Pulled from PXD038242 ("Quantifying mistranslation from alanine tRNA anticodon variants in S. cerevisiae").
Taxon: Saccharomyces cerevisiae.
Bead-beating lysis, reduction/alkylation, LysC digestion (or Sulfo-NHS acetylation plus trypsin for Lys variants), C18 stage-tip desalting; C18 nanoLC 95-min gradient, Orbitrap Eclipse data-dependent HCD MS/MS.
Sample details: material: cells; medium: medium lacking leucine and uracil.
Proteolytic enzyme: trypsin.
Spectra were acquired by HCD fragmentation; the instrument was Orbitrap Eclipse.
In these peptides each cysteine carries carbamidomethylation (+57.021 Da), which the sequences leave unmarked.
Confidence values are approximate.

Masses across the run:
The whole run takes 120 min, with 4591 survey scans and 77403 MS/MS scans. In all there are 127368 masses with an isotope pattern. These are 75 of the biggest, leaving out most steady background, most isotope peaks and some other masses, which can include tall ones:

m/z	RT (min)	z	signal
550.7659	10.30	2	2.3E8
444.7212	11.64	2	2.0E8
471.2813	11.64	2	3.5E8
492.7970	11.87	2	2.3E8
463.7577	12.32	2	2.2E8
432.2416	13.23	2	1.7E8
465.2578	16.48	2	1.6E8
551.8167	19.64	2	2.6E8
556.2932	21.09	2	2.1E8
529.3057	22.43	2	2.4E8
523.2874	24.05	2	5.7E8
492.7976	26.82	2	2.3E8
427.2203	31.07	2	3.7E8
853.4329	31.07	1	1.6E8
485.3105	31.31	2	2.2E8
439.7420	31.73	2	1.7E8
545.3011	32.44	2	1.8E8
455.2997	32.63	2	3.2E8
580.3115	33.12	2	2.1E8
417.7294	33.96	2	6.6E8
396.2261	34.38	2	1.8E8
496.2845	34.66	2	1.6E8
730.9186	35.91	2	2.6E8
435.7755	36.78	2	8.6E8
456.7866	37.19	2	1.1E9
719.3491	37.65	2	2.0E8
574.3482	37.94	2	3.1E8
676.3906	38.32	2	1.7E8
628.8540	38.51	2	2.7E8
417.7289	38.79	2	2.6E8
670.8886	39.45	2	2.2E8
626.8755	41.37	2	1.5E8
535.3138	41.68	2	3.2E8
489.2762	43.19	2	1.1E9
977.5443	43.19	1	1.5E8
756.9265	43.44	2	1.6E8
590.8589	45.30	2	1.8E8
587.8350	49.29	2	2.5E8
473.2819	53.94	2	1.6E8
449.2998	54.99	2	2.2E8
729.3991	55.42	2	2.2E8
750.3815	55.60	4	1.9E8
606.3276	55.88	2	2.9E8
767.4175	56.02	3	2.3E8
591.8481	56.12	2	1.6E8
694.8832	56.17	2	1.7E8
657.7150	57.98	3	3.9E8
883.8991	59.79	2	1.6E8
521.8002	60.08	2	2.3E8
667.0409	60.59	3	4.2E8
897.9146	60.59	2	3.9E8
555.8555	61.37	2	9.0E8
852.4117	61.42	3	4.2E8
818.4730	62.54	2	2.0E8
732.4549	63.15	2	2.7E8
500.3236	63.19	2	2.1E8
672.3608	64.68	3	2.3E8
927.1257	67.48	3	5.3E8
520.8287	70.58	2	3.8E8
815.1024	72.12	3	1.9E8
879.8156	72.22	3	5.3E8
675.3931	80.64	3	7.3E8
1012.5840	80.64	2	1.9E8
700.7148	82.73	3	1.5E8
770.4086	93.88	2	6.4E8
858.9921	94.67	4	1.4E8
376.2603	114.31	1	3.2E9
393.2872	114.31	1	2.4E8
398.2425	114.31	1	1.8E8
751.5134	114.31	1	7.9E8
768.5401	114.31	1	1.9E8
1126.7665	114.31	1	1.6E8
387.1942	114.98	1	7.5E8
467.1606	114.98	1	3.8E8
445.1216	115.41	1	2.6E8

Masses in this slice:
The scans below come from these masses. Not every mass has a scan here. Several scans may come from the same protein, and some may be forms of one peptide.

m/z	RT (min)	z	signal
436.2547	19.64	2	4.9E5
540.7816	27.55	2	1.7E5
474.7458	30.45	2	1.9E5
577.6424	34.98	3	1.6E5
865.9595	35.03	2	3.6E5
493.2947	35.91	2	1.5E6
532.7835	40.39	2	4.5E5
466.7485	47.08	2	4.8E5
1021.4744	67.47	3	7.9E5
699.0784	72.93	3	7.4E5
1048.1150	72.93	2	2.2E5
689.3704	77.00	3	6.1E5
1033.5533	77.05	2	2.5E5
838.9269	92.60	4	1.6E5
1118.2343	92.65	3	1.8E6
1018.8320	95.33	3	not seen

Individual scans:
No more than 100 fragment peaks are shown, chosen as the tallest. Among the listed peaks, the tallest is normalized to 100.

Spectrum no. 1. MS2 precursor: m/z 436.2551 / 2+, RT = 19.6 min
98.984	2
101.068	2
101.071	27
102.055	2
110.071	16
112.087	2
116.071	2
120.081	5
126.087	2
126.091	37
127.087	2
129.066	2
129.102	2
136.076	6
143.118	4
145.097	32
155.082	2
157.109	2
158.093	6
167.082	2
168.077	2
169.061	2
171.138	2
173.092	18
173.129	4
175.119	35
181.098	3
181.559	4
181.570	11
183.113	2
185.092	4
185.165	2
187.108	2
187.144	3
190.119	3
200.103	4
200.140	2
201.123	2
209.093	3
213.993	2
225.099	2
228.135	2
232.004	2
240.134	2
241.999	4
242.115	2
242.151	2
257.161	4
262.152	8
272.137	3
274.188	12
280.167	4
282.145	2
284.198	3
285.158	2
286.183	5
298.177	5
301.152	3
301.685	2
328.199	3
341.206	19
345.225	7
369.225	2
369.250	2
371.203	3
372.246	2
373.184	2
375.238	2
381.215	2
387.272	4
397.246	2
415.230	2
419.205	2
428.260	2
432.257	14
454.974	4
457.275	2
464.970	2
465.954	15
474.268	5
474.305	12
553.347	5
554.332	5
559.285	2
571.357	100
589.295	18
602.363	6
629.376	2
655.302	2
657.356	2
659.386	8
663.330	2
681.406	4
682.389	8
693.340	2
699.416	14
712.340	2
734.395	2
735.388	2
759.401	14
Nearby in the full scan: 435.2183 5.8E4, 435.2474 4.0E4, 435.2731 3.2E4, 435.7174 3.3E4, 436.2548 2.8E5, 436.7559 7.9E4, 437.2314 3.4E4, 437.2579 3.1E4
Hits:
- TAQPSIVR (prob. 99%)
What each peak is: {"101.071": "imm(Q)", "112.087": "imm(R-17)", "145.097": "a2", "155.082": "b2-18", "157.109": "y1-18", "158.093": "y1-17", "167.082": "int. PS-18", "173.092": "b2", "173.129": "int. SI-28", "175.119": "y1", "183.113": "int. SI-18", "185.092": "int. PS", "200.103": "int. AQ", "201.123": "int. SI", "257.161": "y2-17", "274.188": "y2", "280.167": "int. PSI-18", "286.183": "y5^2", "298.177": "int. PSI", "301.152": "b3", "341.206": "y6-18^2", "387.272": "y3", "397.246": "int. PSIV", "457.275": "y4-17", "474.305": "y4", "553.347": "y5-18", "554.332": "y5-17", "571.357": "y5", "681.406": "y6-18", "682.389": "y6-17", "699.416": "y6"}

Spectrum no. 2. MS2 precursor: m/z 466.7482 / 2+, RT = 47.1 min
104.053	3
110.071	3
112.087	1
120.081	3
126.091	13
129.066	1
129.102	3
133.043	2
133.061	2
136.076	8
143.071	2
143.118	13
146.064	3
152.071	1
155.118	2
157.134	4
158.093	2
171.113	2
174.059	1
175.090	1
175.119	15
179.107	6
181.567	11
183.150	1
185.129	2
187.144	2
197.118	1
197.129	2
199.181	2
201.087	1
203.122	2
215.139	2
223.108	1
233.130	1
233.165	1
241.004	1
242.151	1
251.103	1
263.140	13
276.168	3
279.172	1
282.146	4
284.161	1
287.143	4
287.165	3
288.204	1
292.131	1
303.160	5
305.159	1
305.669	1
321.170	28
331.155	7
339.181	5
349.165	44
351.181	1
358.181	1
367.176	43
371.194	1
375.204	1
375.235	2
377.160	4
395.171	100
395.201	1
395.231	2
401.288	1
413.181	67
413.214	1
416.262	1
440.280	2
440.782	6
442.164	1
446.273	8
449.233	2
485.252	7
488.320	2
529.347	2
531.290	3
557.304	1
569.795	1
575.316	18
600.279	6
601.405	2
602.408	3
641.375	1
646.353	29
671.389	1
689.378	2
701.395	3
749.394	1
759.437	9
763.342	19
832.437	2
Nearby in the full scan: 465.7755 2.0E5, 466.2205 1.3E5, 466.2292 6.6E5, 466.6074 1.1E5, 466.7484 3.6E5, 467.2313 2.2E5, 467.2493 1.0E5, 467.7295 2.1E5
Hits:
- [Acetyl]-MLAEK[Acetyl]TR (prob. 99%)
What each peak is: {"104.053": "imm(M)", "112.087": "imm(R-17)", "126.091": "imm(K(ac)-17)", "143.118": "imm(K(ac))", "146.064": "a1", "158.093": "y1-17", "174.059": "b1", "175.119": "y1", "276.168": "y2", "287.143": "b2", "358.181": "b3", "446.273": "y3", "557.304": "y4-18", "575.316": "y4", "646.353": "y5", "759.437": "y6"}

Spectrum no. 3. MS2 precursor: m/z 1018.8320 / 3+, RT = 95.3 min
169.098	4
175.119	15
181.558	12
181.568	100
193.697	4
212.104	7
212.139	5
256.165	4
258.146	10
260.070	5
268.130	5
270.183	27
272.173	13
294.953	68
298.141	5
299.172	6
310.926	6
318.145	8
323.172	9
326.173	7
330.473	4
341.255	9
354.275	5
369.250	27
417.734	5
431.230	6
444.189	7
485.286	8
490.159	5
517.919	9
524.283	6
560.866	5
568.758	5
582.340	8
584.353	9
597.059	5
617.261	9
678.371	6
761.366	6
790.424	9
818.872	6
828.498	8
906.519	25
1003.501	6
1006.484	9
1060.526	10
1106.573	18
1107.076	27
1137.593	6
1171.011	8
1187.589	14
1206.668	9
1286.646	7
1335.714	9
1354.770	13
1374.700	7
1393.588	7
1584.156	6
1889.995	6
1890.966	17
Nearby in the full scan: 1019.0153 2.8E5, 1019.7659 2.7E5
Hits: not identified

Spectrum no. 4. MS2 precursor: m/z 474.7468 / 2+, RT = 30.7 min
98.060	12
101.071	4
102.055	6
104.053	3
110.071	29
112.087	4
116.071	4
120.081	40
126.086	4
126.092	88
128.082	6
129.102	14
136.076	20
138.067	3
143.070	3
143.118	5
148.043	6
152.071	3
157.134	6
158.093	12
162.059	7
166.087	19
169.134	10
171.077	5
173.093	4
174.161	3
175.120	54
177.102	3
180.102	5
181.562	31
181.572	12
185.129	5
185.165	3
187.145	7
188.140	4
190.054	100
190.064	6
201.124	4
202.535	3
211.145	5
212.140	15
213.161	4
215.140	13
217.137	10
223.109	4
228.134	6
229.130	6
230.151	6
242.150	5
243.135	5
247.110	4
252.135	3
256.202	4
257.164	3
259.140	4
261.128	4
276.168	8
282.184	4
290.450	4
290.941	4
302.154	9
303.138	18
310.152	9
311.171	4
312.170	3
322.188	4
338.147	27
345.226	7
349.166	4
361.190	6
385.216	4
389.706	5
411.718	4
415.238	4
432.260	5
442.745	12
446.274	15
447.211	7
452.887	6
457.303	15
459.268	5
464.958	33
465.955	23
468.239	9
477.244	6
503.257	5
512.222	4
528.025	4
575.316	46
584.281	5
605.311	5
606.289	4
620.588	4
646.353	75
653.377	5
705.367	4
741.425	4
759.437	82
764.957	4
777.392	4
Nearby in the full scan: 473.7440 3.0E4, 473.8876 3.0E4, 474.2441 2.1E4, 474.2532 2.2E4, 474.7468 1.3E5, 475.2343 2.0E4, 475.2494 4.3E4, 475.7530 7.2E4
Compared with scan 2, the neutral mass is about 16.00 Da heavier. Shared peaks include that scan's y1, y2, y3, y4, y5 and y6. Shifted by that mass: scan 2's b1 to 190.054, b2 to 303.138.
Hits:
- [Acetyl]-M[Oxidation]LAEK[Acetyl]TR (prob. 99%)
What each peak is: {"102.055": "imm(E)", "104.053": "imm(M)", "112.087": "imm(R-17)", "126.092": "imm(K(ac)-17)", "143.118": "imm(K(ac))", "158.093": "y1-17", "162.059": "a1", "175.120": "y1", "190.054": "b1", "259.140": "y2-17", "276.168": "y2", "303.138": "b2", "442.745": "p-64^2", "446.274": "y3", "575.316": "y4", "646.353": "y5", "741.425": "y6-18", "759.437": "y6"}

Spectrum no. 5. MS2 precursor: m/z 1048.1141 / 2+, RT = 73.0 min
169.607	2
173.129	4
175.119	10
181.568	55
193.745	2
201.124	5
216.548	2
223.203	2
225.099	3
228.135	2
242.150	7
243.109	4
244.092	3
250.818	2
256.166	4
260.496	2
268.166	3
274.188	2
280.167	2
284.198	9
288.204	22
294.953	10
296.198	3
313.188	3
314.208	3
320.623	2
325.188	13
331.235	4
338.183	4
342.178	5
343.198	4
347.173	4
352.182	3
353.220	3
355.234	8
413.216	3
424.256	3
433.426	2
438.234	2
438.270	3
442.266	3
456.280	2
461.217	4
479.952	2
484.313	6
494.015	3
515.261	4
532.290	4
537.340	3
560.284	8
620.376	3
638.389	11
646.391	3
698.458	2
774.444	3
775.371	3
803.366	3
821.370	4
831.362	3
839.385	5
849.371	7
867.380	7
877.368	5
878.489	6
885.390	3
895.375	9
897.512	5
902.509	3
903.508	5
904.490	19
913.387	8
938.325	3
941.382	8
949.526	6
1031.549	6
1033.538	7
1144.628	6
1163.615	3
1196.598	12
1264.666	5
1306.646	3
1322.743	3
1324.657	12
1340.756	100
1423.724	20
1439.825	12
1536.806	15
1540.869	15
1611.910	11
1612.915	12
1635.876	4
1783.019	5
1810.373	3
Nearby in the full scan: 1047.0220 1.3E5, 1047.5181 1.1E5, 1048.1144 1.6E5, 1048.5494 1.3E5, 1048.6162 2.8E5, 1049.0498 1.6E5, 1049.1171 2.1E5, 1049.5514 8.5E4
Hits:
- SIIK[Acetyl]ATVPVLEQQGTVITR (prob. 99%)
What each peak is: {"173.129": "a2", "175.119": "y1", "201.124": "b2", "296.198": "b3-18", "314.208": "b3", "325.188": "int. K[Acetyl]AT-18", "343.198": "int. K[Acetyl]AT", "355.234": "int. IK[Acetyl]A", "442.266": "int. K[Acetyl]ATV", "456.280": "int. IK[Acetyl]AT", "484.313": "b4", "537.340": "b5-18", "638.389": "b6-18", "646.391": "y6", "774.444": "y7", "902.509": "y8", "1031.549": "y9", "1144.628": "y10", "1322.743": "y12-18", "1340.756": "y12", "1439.825": "y13", "1540.869": "y14", "1611.910": "y15", "1612.915": "y15+i"}
Likely co-fragmented peptide: FAQNVIVQYEPYQIDIR, 2+, precursor 1048.55. Ions: y2 288.204, b3 347.173, b4 461.217, b5 560.284, y7 904.490, y8 1033.538, y9 1196.598, y10 1324.657, y11 1423.724, y12 1536.806, y13 1635.876

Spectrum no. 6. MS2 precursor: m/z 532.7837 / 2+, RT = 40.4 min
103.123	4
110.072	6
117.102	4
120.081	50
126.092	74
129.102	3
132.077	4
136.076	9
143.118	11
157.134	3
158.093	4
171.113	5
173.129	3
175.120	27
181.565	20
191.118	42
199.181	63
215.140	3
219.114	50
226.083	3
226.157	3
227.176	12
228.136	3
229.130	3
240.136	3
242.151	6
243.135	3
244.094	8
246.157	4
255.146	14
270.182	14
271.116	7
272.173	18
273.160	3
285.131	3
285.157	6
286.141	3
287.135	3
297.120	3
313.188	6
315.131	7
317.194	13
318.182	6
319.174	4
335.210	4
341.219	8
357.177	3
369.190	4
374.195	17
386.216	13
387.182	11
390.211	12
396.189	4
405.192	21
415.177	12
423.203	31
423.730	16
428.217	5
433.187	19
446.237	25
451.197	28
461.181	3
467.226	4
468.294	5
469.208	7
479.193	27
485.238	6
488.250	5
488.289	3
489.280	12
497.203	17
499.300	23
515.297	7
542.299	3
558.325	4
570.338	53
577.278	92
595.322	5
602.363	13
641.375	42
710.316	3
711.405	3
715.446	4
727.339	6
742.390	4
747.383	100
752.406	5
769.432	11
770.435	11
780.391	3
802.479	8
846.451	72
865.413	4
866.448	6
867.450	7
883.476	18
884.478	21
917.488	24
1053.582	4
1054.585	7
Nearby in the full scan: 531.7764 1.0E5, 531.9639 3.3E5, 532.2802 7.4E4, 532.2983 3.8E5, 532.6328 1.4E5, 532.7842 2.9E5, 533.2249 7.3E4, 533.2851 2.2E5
Hits:
- FAVK[Acetyl]MEAAR (prob. 99%)
What each peak is: {"120.081": "imm(F)", "126.092": "imm(K(ac)-17)", "143.118": "imm(K(ac))", "158.093": "y1-17", "175.120": "y1", "191.118": "a2", "219.114": "b2", "229.130": "y2-17", "246.157": "y2", "317.194": "y3", "318.182": "b3", "341.219": "int. AVK[Acetyl]", "374.195": "y6^2", "423.730": "y7^2", "446.237": "y4", "488.289": "b4", "577.278": "y5", "747.383": "y6", "846.451": "y7", "917.488": "y8"}

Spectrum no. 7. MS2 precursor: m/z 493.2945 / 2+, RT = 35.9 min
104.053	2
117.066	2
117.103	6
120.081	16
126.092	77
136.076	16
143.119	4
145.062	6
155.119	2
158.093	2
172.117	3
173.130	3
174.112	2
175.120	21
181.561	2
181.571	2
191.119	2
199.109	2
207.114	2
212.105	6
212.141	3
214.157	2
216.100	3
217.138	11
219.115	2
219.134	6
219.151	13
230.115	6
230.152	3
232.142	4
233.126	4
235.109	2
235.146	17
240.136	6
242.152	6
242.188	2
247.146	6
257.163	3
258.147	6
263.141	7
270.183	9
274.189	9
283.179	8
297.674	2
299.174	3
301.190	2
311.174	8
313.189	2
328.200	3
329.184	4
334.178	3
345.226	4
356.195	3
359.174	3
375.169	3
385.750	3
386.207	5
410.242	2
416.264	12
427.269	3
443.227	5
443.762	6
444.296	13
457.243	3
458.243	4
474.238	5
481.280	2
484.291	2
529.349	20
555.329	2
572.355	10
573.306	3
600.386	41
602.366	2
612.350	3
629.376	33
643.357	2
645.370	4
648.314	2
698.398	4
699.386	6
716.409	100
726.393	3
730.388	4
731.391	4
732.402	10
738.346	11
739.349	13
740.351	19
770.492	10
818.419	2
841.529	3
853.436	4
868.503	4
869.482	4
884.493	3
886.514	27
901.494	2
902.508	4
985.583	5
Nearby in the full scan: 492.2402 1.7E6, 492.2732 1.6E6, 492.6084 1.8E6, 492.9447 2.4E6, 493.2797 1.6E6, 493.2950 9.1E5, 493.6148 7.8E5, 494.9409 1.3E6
Hits:
- SGAK[Acetyl]ALALGR (prob. 99%)
What each peak is: {"117.066": "a2", "126.092": "imm(K(ac)-17)", "143.119": "imm(K(ac))", "145.062": "b2", "158.093": "y1-17", "175.120": "y1", "216.100": "b3", "232.142": "y2", "328.200": "y3-17", "345.226": "y3", "385.750": "y7^2", "386.207": "b4", "416.264": "y4", "457.243": "b5", "484.291": "p-18^2", "529.349": "y5", "600.386": "y6", "770.492": "y7", "841.529": "y8", "985.583": "p"}

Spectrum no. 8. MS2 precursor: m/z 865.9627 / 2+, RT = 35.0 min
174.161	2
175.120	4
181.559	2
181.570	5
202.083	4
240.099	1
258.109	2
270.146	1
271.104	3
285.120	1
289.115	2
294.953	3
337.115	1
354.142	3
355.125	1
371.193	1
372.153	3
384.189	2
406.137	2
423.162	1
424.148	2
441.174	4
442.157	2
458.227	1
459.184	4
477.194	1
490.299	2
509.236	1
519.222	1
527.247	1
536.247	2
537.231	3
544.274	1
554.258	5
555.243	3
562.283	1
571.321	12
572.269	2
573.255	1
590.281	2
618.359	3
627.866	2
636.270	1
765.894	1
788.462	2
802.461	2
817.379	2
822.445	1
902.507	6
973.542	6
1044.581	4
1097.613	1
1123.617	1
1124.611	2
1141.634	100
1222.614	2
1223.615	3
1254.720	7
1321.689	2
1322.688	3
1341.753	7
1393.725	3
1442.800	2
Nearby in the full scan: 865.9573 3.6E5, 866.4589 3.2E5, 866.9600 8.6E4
Hits:
- SNSTSLPAANK[Acetyl]QTTIR (prob. 99%)
What each peak is: {"175.120": "y1", "202.083": "b2", "271.104": "b3-18", "289.115": "b3", "372.153": "b4-18", "459.184": "b5-18", "477.194": "b5", "490.299": "y4", "562.283": "a6", "571.321": "y10^2", "572.269": "b6-18", "573.255": "b6-17", "590.281": "b6", "618.359": "y5", "627.866": "y11^2", "788.462": "y6", "822.445": "y15^2", "902.507": "y7", "973.542": "y8", "1044.581": "y9", "1123.617": "y10-18", "1124.611": "y10-17", "1141.634": "y10", "1223.615": "b12-18", "1254.720": "y11", "1341.753": "y12", "1442.800": "y13"}

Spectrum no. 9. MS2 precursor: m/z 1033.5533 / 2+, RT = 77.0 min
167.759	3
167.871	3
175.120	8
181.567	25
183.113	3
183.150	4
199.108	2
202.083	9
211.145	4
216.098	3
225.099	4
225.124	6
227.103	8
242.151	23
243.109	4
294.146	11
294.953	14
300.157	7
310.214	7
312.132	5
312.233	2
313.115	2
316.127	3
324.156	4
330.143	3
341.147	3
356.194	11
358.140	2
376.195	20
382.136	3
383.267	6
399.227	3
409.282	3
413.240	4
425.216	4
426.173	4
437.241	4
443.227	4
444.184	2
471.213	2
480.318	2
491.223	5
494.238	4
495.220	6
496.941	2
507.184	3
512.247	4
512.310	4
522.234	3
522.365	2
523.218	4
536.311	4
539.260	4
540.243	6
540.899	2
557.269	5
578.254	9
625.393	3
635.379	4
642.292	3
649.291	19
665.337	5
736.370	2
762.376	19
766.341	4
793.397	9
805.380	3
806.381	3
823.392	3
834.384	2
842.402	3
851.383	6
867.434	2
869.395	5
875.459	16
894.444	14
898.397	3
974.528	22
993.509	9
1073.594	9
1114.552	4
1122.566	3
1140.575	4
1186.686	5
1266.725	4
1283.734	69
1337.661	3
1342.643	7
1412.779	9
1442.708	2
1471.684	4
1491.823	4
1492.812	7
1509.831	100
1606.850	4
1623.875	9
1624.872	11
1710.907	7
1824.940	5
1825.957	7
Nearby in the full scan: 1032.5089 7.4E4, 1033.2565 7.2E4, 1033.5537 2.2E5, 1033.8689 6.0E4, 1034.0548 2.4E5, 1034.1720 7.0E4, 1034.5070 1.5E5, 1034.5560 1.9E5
Hits:
- LQNSNPEPLVVILASDSNR (prob. 99%)
What each peak is: {"175.120": "y1", "183.150": "int. PL-28", "199.108": "int. PE-28", "202.083": "int. NS", "211.145": "int. PL", "225.124": "b2-17", "227.103": "int. PE", "242.151": "b2", "243.109": "int. QN", "310.214": "int. PLV", "312.132": "int. QNS-18", "316.127": "int. NSN", "324.156": "int. PEP", "330.143": "int. QNS", "341.147": "int. NPE", "356.194": "b3", "376.195": "y3", "409.282": "int. PLVV", "425.216": "b4-18", "437.241": "int. PEPL", "443.227": "b4", "444.184": "int. QNSN", "491.223": "y4", "522.365": "int. PLVVI", "536.311": "int. PEPLV", "539.260": "b5-18", "540.243": "b5-17", "557.269": "b5", "578.254": "y5", "635.379": "int. PEPLVV", "649.291": "y6", "762.376": "y7", "766.341": "b7-17", "875.459": "y8", "974.528": "y9", "993.509": "b9", "1073.594": "y10", "1186.686": "y11", "1283.734": "y12", "1412.779": "y13", "1491.823": "y14-18", "1492.812": "y14-17", "1509.831": "y14", "1606.850": "y15-17", "1623.875": "y15", "1624.872": "y15+i", "1710.907": "y16", "1824.940": "y17", "1825.957": "y17+i"}

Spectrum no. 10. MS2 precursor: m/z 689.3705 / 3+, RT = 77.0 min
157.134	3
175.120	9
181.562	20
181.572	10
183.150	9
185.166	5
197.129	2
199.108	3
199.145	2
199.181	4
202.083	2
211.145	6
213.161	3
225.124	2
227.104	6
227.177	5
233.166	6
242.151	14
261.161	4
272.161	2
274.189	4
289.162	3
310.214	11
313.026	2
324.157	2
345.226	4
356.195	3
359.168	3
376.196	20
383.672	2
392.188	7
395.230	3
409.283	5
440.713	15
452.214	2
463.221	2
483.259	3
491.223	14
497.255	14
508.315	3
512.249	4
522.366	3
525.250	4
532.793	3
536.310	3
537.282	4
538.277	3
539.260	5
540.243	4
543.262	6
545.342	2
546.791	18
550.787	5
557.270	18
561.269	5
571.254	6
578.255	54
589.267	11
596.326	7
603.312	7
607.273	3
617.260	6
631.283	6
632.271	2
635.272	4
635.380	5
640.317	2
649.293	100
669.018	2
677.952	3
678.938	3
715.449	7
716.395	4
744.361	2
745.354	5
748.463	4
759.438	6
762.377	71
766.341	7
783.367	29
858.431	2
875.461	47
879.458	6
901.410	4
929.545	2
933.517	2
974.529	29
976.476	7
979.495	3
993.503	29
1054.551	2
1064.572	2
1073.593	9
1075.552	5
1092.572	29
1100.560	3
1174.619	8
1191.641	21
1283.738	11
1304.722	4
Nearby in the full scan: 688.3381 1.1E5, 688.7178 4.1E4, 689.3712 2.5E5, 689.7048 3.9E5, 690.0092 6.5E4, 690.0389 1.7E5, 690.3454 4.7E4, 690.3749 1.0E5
Same neutral mass as scan 9, in a different charge state and at about the same time. The peaks in common include scan 9's y4, y5, y6, y7, y8, y9, y10 and y12.
Hits:
- LQNSNPEPLVVILASDSNR (prob. 99%)
What each peak is: {"175.120": "y1", "183.150": "int. PL-28", "185.166": "int. LV-28", "199.108": "int. PE-28", "199.145": "int. VV", "199.181": "int. IL-28", "202.083": "int. NS", "211.145": "int. PL", "213.161": "int. LV", "225.124": "b2-17", "227.104": "int. PE", "227.177": "int. IL", "242.151": "b2", "272.161": "int. LAS", "289.162": "y2", "310.214": "int. PLV", "324.157": "int. PEP", "356.195": "b3", "359.168": "y3-17", "376.196": "y3", "409.283": "int. PLVV", "491.223": "y4", "522.366": "int. PLVVI", "536.310": "int. PEPLV", "539.260": "b5-18", "540.243": "b5-17", "557.270": "b5", "578.255": "y5", "631.283": "y6-18", "632.271": "y6-17", "635.380": "int. PEPLVV", "649.293": "y6", "744.361": "y7-18", "745.354": "y7-17", "762.377": "y7", "766.341": "b7-17", "783.367": "b7", "858.431": "y8-17", "875.461": "y8", "974.529": "y9", "976.476": "b9-17", "993.503": "b9", "1064.572": "a10", "1073.593": "y10", "1075.552": "b10-17", "1092.572": "b10", "1174.619": "b11-17", "1191.641": "b11", "1283.738": "y12", "1304.722": "b12"}

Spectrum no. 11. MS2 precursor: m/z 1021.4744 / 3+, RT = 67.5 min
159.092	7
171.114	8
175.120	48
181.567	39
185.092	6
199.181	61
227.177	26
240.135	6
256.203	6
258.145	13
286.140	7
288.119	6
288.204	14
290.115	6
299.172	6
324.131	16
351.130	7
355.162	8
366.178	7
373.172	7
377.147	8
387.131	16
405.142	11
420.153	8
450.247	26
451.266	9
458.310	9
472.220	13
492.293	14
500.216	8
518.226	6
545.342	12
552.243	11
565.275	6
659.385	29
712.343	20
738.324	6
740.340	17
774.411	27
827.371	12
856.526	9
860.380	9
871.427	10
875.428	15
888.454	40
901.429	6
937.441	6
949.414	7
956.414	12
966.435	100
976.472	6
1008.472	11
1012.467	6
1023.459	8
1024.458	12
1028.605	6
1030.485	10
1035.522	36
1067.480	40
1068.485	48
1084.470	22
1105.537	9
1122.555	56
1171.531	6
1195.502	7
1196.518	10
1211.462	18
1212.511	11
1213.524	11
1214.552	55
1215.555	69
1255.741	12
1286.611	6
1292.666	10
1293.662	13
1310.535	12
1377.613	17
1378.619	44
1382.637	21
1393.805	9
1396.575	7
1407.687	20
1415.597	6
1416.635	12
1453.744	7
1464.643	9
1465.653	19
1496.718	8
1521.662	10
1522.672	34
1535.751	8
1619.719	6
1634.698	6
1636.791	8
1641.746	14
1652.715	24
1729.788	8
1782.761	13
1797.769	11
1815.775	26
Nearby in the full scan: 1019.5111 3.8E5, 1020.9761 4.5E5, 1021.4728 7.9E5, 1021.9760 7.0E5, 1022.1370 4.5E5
Hits:
- GEHIDWQDDDVSK[Acetyl]IK[Acetyl]QQEDFDFQR (prob. 90%)
What each peak is: {"159.092": "imm(W)", "175.120": "y1", "324.131": "b3", "450.247": "y3", "552.243": "b5", "565.275": "y4", "712.343": "y5", "738.324": "b6", "827.371": "y6", "956.414": "y7", "1084.470": "y8", "1195.502": "y9-17", "1211.462": "b10", "1310.535": "b11", "1382.637": "y10"}

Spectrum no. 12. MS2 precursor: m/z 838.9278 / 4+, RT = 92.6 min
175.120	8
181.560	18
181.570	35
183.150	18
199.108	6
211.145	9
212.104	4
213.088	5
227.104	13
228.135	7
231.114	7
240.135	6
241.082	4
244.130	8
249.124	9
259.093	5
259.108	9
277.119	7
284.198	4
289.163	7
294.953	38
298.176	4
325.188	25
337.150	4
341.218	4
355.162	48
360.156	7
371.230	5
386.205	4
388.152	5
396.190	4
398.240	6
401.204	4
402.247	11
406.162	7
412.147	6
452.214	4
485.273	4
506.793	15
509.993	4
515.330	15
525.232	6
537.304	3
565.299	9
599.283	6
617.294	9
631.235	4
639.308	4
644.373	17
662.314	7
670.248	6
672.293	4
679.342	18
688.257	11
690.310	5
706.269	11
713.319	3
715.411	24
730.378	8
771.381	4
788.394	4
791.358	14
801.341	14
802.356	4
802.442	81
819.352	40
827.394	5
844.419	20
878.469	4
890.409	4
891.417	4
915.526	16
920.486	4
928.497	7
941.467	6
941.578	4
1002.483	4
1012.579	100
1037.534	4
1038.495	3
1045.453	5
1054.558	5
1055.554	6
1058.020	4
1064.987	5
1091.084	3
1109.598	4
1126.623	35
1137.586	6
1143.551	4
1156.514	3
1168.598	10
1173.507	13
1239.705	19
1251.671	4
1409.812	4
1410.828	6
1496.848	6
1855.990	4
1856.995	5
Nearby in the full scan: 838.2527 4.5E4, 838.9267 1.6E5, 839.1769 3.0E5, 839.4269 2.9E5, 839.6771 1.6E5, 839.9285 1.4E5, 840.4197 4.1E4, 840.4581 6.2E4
Hits:
- EFEEGGGLPEQPLNPDFSK[Acetyl]LNPLSAEIINR (prob. 99%)
What each peak is: {"175.120": "y1", "183.150": "int. LP-28", "199.108": "int. PE-28", "211.145": "int. LP", "212.104": "int. NP", "213.088": "int. PD", "227.104": "int. PE", "228.135": "int. LN", "241.082": "int. EE-18", "249.124": "a2", "259.093": "int. EE", "259.108": "b2-18", "277.119": "b2", "284.198": "int. K[Acetyl]L", "289.163": "y2", "298.176": "int. PLS", "325.188": "int. PLN", "337.150": "int. PEQ-18", "341.218": "int. IIN", "355.162": "int. PEQ", "360.156": "int. PDF", "371.230": "int. SK[Acetyl]L", "388.152": "b3-18", "398.240": "int. K[Acetyl]LN", "401.204": "int. LSAE", "402.247": "y3", "406.162": "b3", "452.214": "int. PEQP", "485.273": "int. SK[Acetyl]LN", "506.793": "y9^2", "515.330": "y4", "565.299": "int. PEQPL", "617.294": "int. PDFSK[Acetyl]", "631.235": "b6-18", "644.373": "y5", "679.342": "int. PEQPLN", "688.257": "b7-18", "706.269": "b7", "715.411": "y6", "730.378": "int. PDFSK[Acetyl]L", "791.358": "a8", "801.341": "b8-18", "802.442": "y7", "819.352": "b8", "915.526": "y8", "928.497": "y16^2", "1012.579": "y9", "1045.453": "b10", "1109.598": "y10-17", "1126.623": "y10", "1173.507": "b11", "1239.705": "y11", "1409.812": "y12", "1496.848": "y13", "1855.990": "y16", "1856.995": "y16+i"}

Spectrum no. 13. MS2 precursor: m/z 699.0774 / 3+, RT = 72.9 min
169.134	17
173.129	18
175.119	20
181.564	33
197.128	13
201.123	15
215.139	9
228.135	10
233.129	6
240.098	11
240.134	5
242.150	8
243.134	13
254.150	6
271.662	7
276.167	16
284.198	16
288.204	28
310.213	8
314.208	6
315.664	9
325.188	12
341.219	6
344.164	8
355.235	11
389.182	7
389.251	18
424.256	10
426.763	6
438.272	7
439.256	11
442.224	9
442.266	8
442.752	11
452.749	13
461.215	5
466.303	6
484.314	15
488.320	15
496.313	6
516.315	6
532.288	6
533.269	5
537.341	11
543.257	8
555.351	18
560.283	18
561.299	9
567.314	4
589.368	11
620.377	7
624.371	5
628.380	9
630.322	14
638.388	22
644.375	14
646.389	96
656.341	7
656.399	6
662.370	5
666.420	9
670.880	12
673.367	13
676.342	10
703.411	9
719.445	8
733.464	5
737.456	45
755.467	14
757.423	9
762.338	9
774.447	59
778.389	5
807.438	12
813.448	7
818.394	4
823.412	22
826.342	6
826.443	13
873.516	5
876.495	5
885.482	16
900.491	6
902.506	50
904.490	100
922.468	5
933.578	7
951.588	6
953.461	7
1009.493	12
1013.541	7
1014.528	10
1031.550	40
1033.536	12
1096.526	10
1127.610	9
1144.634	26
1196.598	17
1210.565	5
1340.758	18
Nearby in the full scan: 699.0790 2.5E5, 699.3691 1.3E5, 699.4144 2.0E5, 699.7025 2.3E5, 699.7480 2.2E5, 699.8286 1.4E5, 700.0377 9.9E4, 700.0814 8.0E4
The same neutral mass as scan 5, at another charge and at about the same time. Recurring here: scan 5's b4, y1, y6, y7, y8, y9, y10 and y12.
Hits:
- SIIK[Acetyl]ATVPVLEQQGTVITR (prob. 99%)
What each peak is: {"169.134": "int. VP-28", "173.129": "a2", "175.119": "y1", "197.128": "int. VP", "201.123": "b2", "215.139": "int. IT", "242.150": "int. K[Acetyl]A", "243.134": "int. LE", "276.167": "y2", "284.198": "int. IK[Acetyl]", "310.213": "int. PVL", "314.208": "b3", "355.235": "int. IK[Acetyl]A", "389.251": "y3", "426.763": "b8^2", "439.256": "int. PVLE", "442.266": "int. K[Acetyl]ATV", "442.752": "y8-18^2", "466.303": "b4-18", "484.314": "b4", "488.320": "y4", "537.341": "b5-18", "555.351": "b5", "567.314": "int. PVLEQ", "589.368": "y5", "628.380": "y6-18", "638.388": "b6-18", "646.389": "y6", "656.399": "b6", "662.370": "y12-17^2", "670.880": "y12^2", "737.456": "b7-18", "755.467": "b7", "757.423": "y7-17", "774.447": "y7", "885.482": "y8-17", "902.506": "y8", "933.578": "b9-18", "951.588": "b9", "1013.541": "y9-18", "1014.528": "y9-17", "1031.550": "y9", "1127.610": "y10-17", "1144.634": "y10", "1340.758": "y12"}
Likely co-fragmented peptide: FAQNVIVQYEPYQIDIR, 3+, precursor 699.37. Ions: y2 288.204, b4 461.215, y4 516.315, b5 560.283, y5 644.375, b6 673.367, y6 807.438, b8 900.491, y7 904.490, y8 1033.536, y9 1196.598

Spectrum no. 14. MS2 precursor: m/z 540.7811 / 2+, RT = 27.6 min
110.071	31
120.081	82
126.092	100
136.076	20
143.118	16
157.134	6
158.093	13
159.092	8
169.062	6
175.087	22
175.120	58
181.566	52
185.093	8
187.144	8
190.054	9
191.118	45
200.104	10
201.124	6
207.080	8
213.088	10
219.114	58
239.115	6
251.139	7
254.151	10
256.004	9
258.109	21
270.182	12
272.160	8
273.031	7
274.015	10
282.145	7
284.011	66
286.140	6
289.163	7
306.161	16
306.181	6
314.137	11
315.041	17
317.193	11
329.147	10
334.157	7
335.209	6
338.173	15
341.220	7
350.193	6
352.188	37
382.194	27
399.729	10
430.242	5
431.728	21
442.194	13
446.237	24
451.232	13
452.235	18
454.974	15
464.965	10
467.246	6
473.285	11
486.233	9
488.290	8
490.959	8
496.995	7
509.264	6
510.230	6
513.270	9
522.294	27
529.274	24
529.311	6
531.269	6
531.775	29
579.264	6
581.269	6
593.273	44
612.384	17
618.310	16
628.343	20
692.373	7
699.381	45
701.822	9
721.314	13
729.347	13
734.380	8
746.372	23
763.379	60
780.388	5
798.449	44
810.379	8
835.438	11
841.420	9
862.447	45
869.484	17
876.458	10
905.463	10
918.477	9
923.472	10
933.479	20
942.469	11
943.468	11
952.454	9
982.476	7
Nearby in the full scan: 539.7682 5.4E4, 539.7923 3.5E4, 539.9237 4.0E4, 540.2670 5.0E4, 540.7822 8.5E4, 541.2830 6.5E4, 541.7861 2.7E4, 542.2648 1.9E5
Compared with scan 6, the neutral mass is about 15.99 Da heavier. Shared peaks include that scan's b2, b4, y1, y3 and y4. Moved by the same mass, divided by the ion's charge: scan 6's y5 to 593.273, y6 to 763.379, y6^2 to 382.194, y7 to 862.447, y7^2 to 431.728.
Hits:
- FAVK[Acetyl]M[Oxidation]EAAR (prob. 99%)
What each peak is: {"120.081": "imm(F)", "126.092": "imm(K(ac)-17)", "143.118": "imm(K(ac))", "158.093": "y1-17", "175.120": "y1", "191.118": "a2", "219.114": "b2", "317.193": "y3", "341.220": "int. AVK[Acetyl]", "350.193": "y6-64^2", "382.194": "y6^2", "399.729": "y7-64^2", "431.728": "y7^2", "446.237": "y4", "467.246": "y8^2", "488.290": "b4", "529.274": "y5-64", "531.775": "p-18^2", "593.273": "y5", "699.381": "y6-64", "763.379": "y6", "798.449": "y7-64", "862.447": "y7", "869.484": "y8-64", "933.479": "y8"}

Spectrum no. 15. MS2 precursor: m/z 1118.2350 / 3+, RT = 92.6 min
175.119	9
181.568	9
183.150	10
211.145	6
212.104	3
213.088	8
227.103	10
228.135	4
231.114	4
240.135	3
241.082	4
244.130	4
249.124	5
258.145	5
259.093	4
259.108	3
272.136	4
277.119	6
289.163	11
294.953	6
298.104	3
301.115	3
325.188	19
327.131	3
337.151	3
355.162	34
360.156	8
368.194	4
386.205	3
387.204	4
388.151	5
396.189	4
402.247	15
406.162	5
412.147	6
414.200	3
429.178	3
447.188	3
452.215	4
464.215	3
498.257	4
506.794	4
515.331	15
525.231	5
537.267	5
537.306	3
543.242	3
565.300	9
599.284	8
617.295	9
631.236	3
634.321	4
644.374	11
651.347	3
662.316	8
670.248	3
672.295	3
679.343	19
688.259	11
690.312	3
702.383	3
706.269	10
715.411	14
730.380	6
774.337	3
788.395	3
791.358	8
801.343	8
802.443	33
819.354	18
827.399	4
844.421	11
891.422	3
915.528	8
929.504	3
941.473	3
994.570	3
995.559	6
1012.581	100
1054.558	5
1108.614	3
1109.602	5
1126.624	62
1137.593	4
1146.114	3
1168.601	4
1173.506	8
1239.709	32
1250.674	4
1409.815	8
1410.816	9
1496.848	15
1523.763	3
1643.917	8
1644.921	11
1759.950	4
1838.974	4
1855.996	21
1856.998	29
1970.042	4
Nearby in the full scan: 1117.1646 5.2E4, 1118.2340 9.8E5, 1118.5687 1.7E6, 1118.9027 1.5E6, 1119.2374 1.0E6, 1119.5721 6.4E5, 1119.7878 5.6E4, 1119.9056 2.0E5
The same neutral mass as scan 12, at another charge and at about the same time. The peaks in common include that scan's y8, y9, y9^2, y10, y11, y12, y13 and y16.
Hits:
- EFEEGGGLPEQPLNPDFSK[Acetyl]LNPLSAEIINR (prob. 99%)
What each peak is: {"175.119": "y1", "183.150": "int. LP-28", "211.145": "int. LP", "212.104": "int. NP", "213.088": "int. PD", "227.103": "int. PE", "228.135": "int. LN", "240.135": "int. SK[Acetyl]-18", "241.082": "int. EE-18", "249.124": "a2", "258.145": "int. SK[Acetyl]", "259.093": "int. EE", "259.108": "b2-18", "272.136": "y2-17", "277.119": "b2", "289.163": "y2", "301.115": "int. EGGG", "325.188": "int. PLN", "327.131": "int. NPD", "337.151": "int. PEQ-18", "355.162": "int. PEQ", "360.156": "int. PDF", "388.151": "b3-18", "402.247": "y3", "406.162": "b3", "447.188": "int. PDFS", "452.215": "int. PEQP", "498.257": "int. PLSAE", "506.794": "y9^2", "515.331": "y4", "537.267": "int. PLNPD", "565.300": "int. PEQPL", "617.295": "int. PDFSK[Acetyl]", "631.236": "b6-18", "644.374": "y5", "679.343": "int. PEQPLN", "688.259": "b7-18", "706.269": "b7", "715.411": "y6", "730.380": "int. PDFSK[Acetyl]L", "791.358": "a8", "801.343": "b8-18", "802.443": "y7", "819.354": "b8", "915.528": "y8", "994.570": "y9-18", "995.559": "y9-17", "1012.581": "y9", "1108.614": "y10-18", "1109.602": "y10-17", "1126.624": "y10", "1146.114": "y20-17^2", "1173.506": "b11", "1239.709": "y11", "1409.815": "y12", "1410.816": "y12+i", "1496.848": "y13", "1523.763": "b28-18^2", "1643.917": "y14", "1644.921": "y14+i", "1838.974": "y16-17", "1855.996": "y16", "1856.998": "y16+i", "1970.042": "y17"}

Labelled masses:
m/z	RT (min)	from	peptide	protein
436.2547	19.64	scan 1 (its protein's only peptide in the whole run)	TAQPSIVR	EFM2 (rests on one peptide)
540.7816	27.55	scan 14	FAVK[Acetyl]M[Oxidation]EAAR	YHB1
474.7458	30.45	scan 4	[Acetyl]-M[Oxidation]LAEK[Acetyl]TR	YHB1
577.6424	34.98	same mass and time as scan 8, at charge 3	SNSTSLPAANK[Acetyl]QTTIR	EDC3
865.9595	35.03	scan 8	SNSTSLPAANK[Acetyl]QTTIR	EDC3
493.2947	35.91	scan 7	SGAK[Acetyl]ALALGR	EDC3
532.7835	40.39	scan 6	FAVK[Acetyl]MEAAR	YHB1
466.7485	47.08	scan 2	[Acetyl]-MLAEK[Acetyl]TR	YHB1
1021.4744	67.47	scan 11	GEHIDWQDDDVSK[Acetyl]IK[Acetyl]QQEDFDFQR	EDC3
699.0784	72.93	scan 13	SIIK[Acetyl]ATVPVLEQQGTVITR	YHB1
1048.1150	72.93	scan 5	SIIK[Acetyl]ATVPVLEQQGTVITR	YHB1
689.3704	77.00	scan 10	LQNSNPEPLVVILASDSNR	EDC3
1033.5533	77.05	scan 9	LQNSNPEPLVVILASDSNR	EDC3
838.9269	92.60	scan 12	EFEEGGGLPEQPLNPDFSK[Acetyl]LNPLSAEIINR	GCD11
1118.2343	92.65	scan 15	EFEEGGGLPEQPLNPDFSK[Acetyl]LNPLSAEIINR	GCD11
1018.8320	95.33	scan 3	unknown	-

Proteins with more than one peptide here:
- Scans 2, 4, 5, 6, 13 and 14: 3 peptides of Flavohemoprotein (YHB1, P39676). These scans cover residues 1-26 and 222-230 of its 399 residues.
- Scans 7, 8, 9, 10 and 11: 4 peptides of Enhancer of mRNA-decapping protein 3 (EDC3, P39998). These scans cover residues 86-109, 259-274 and 332-360 of its 551 residues.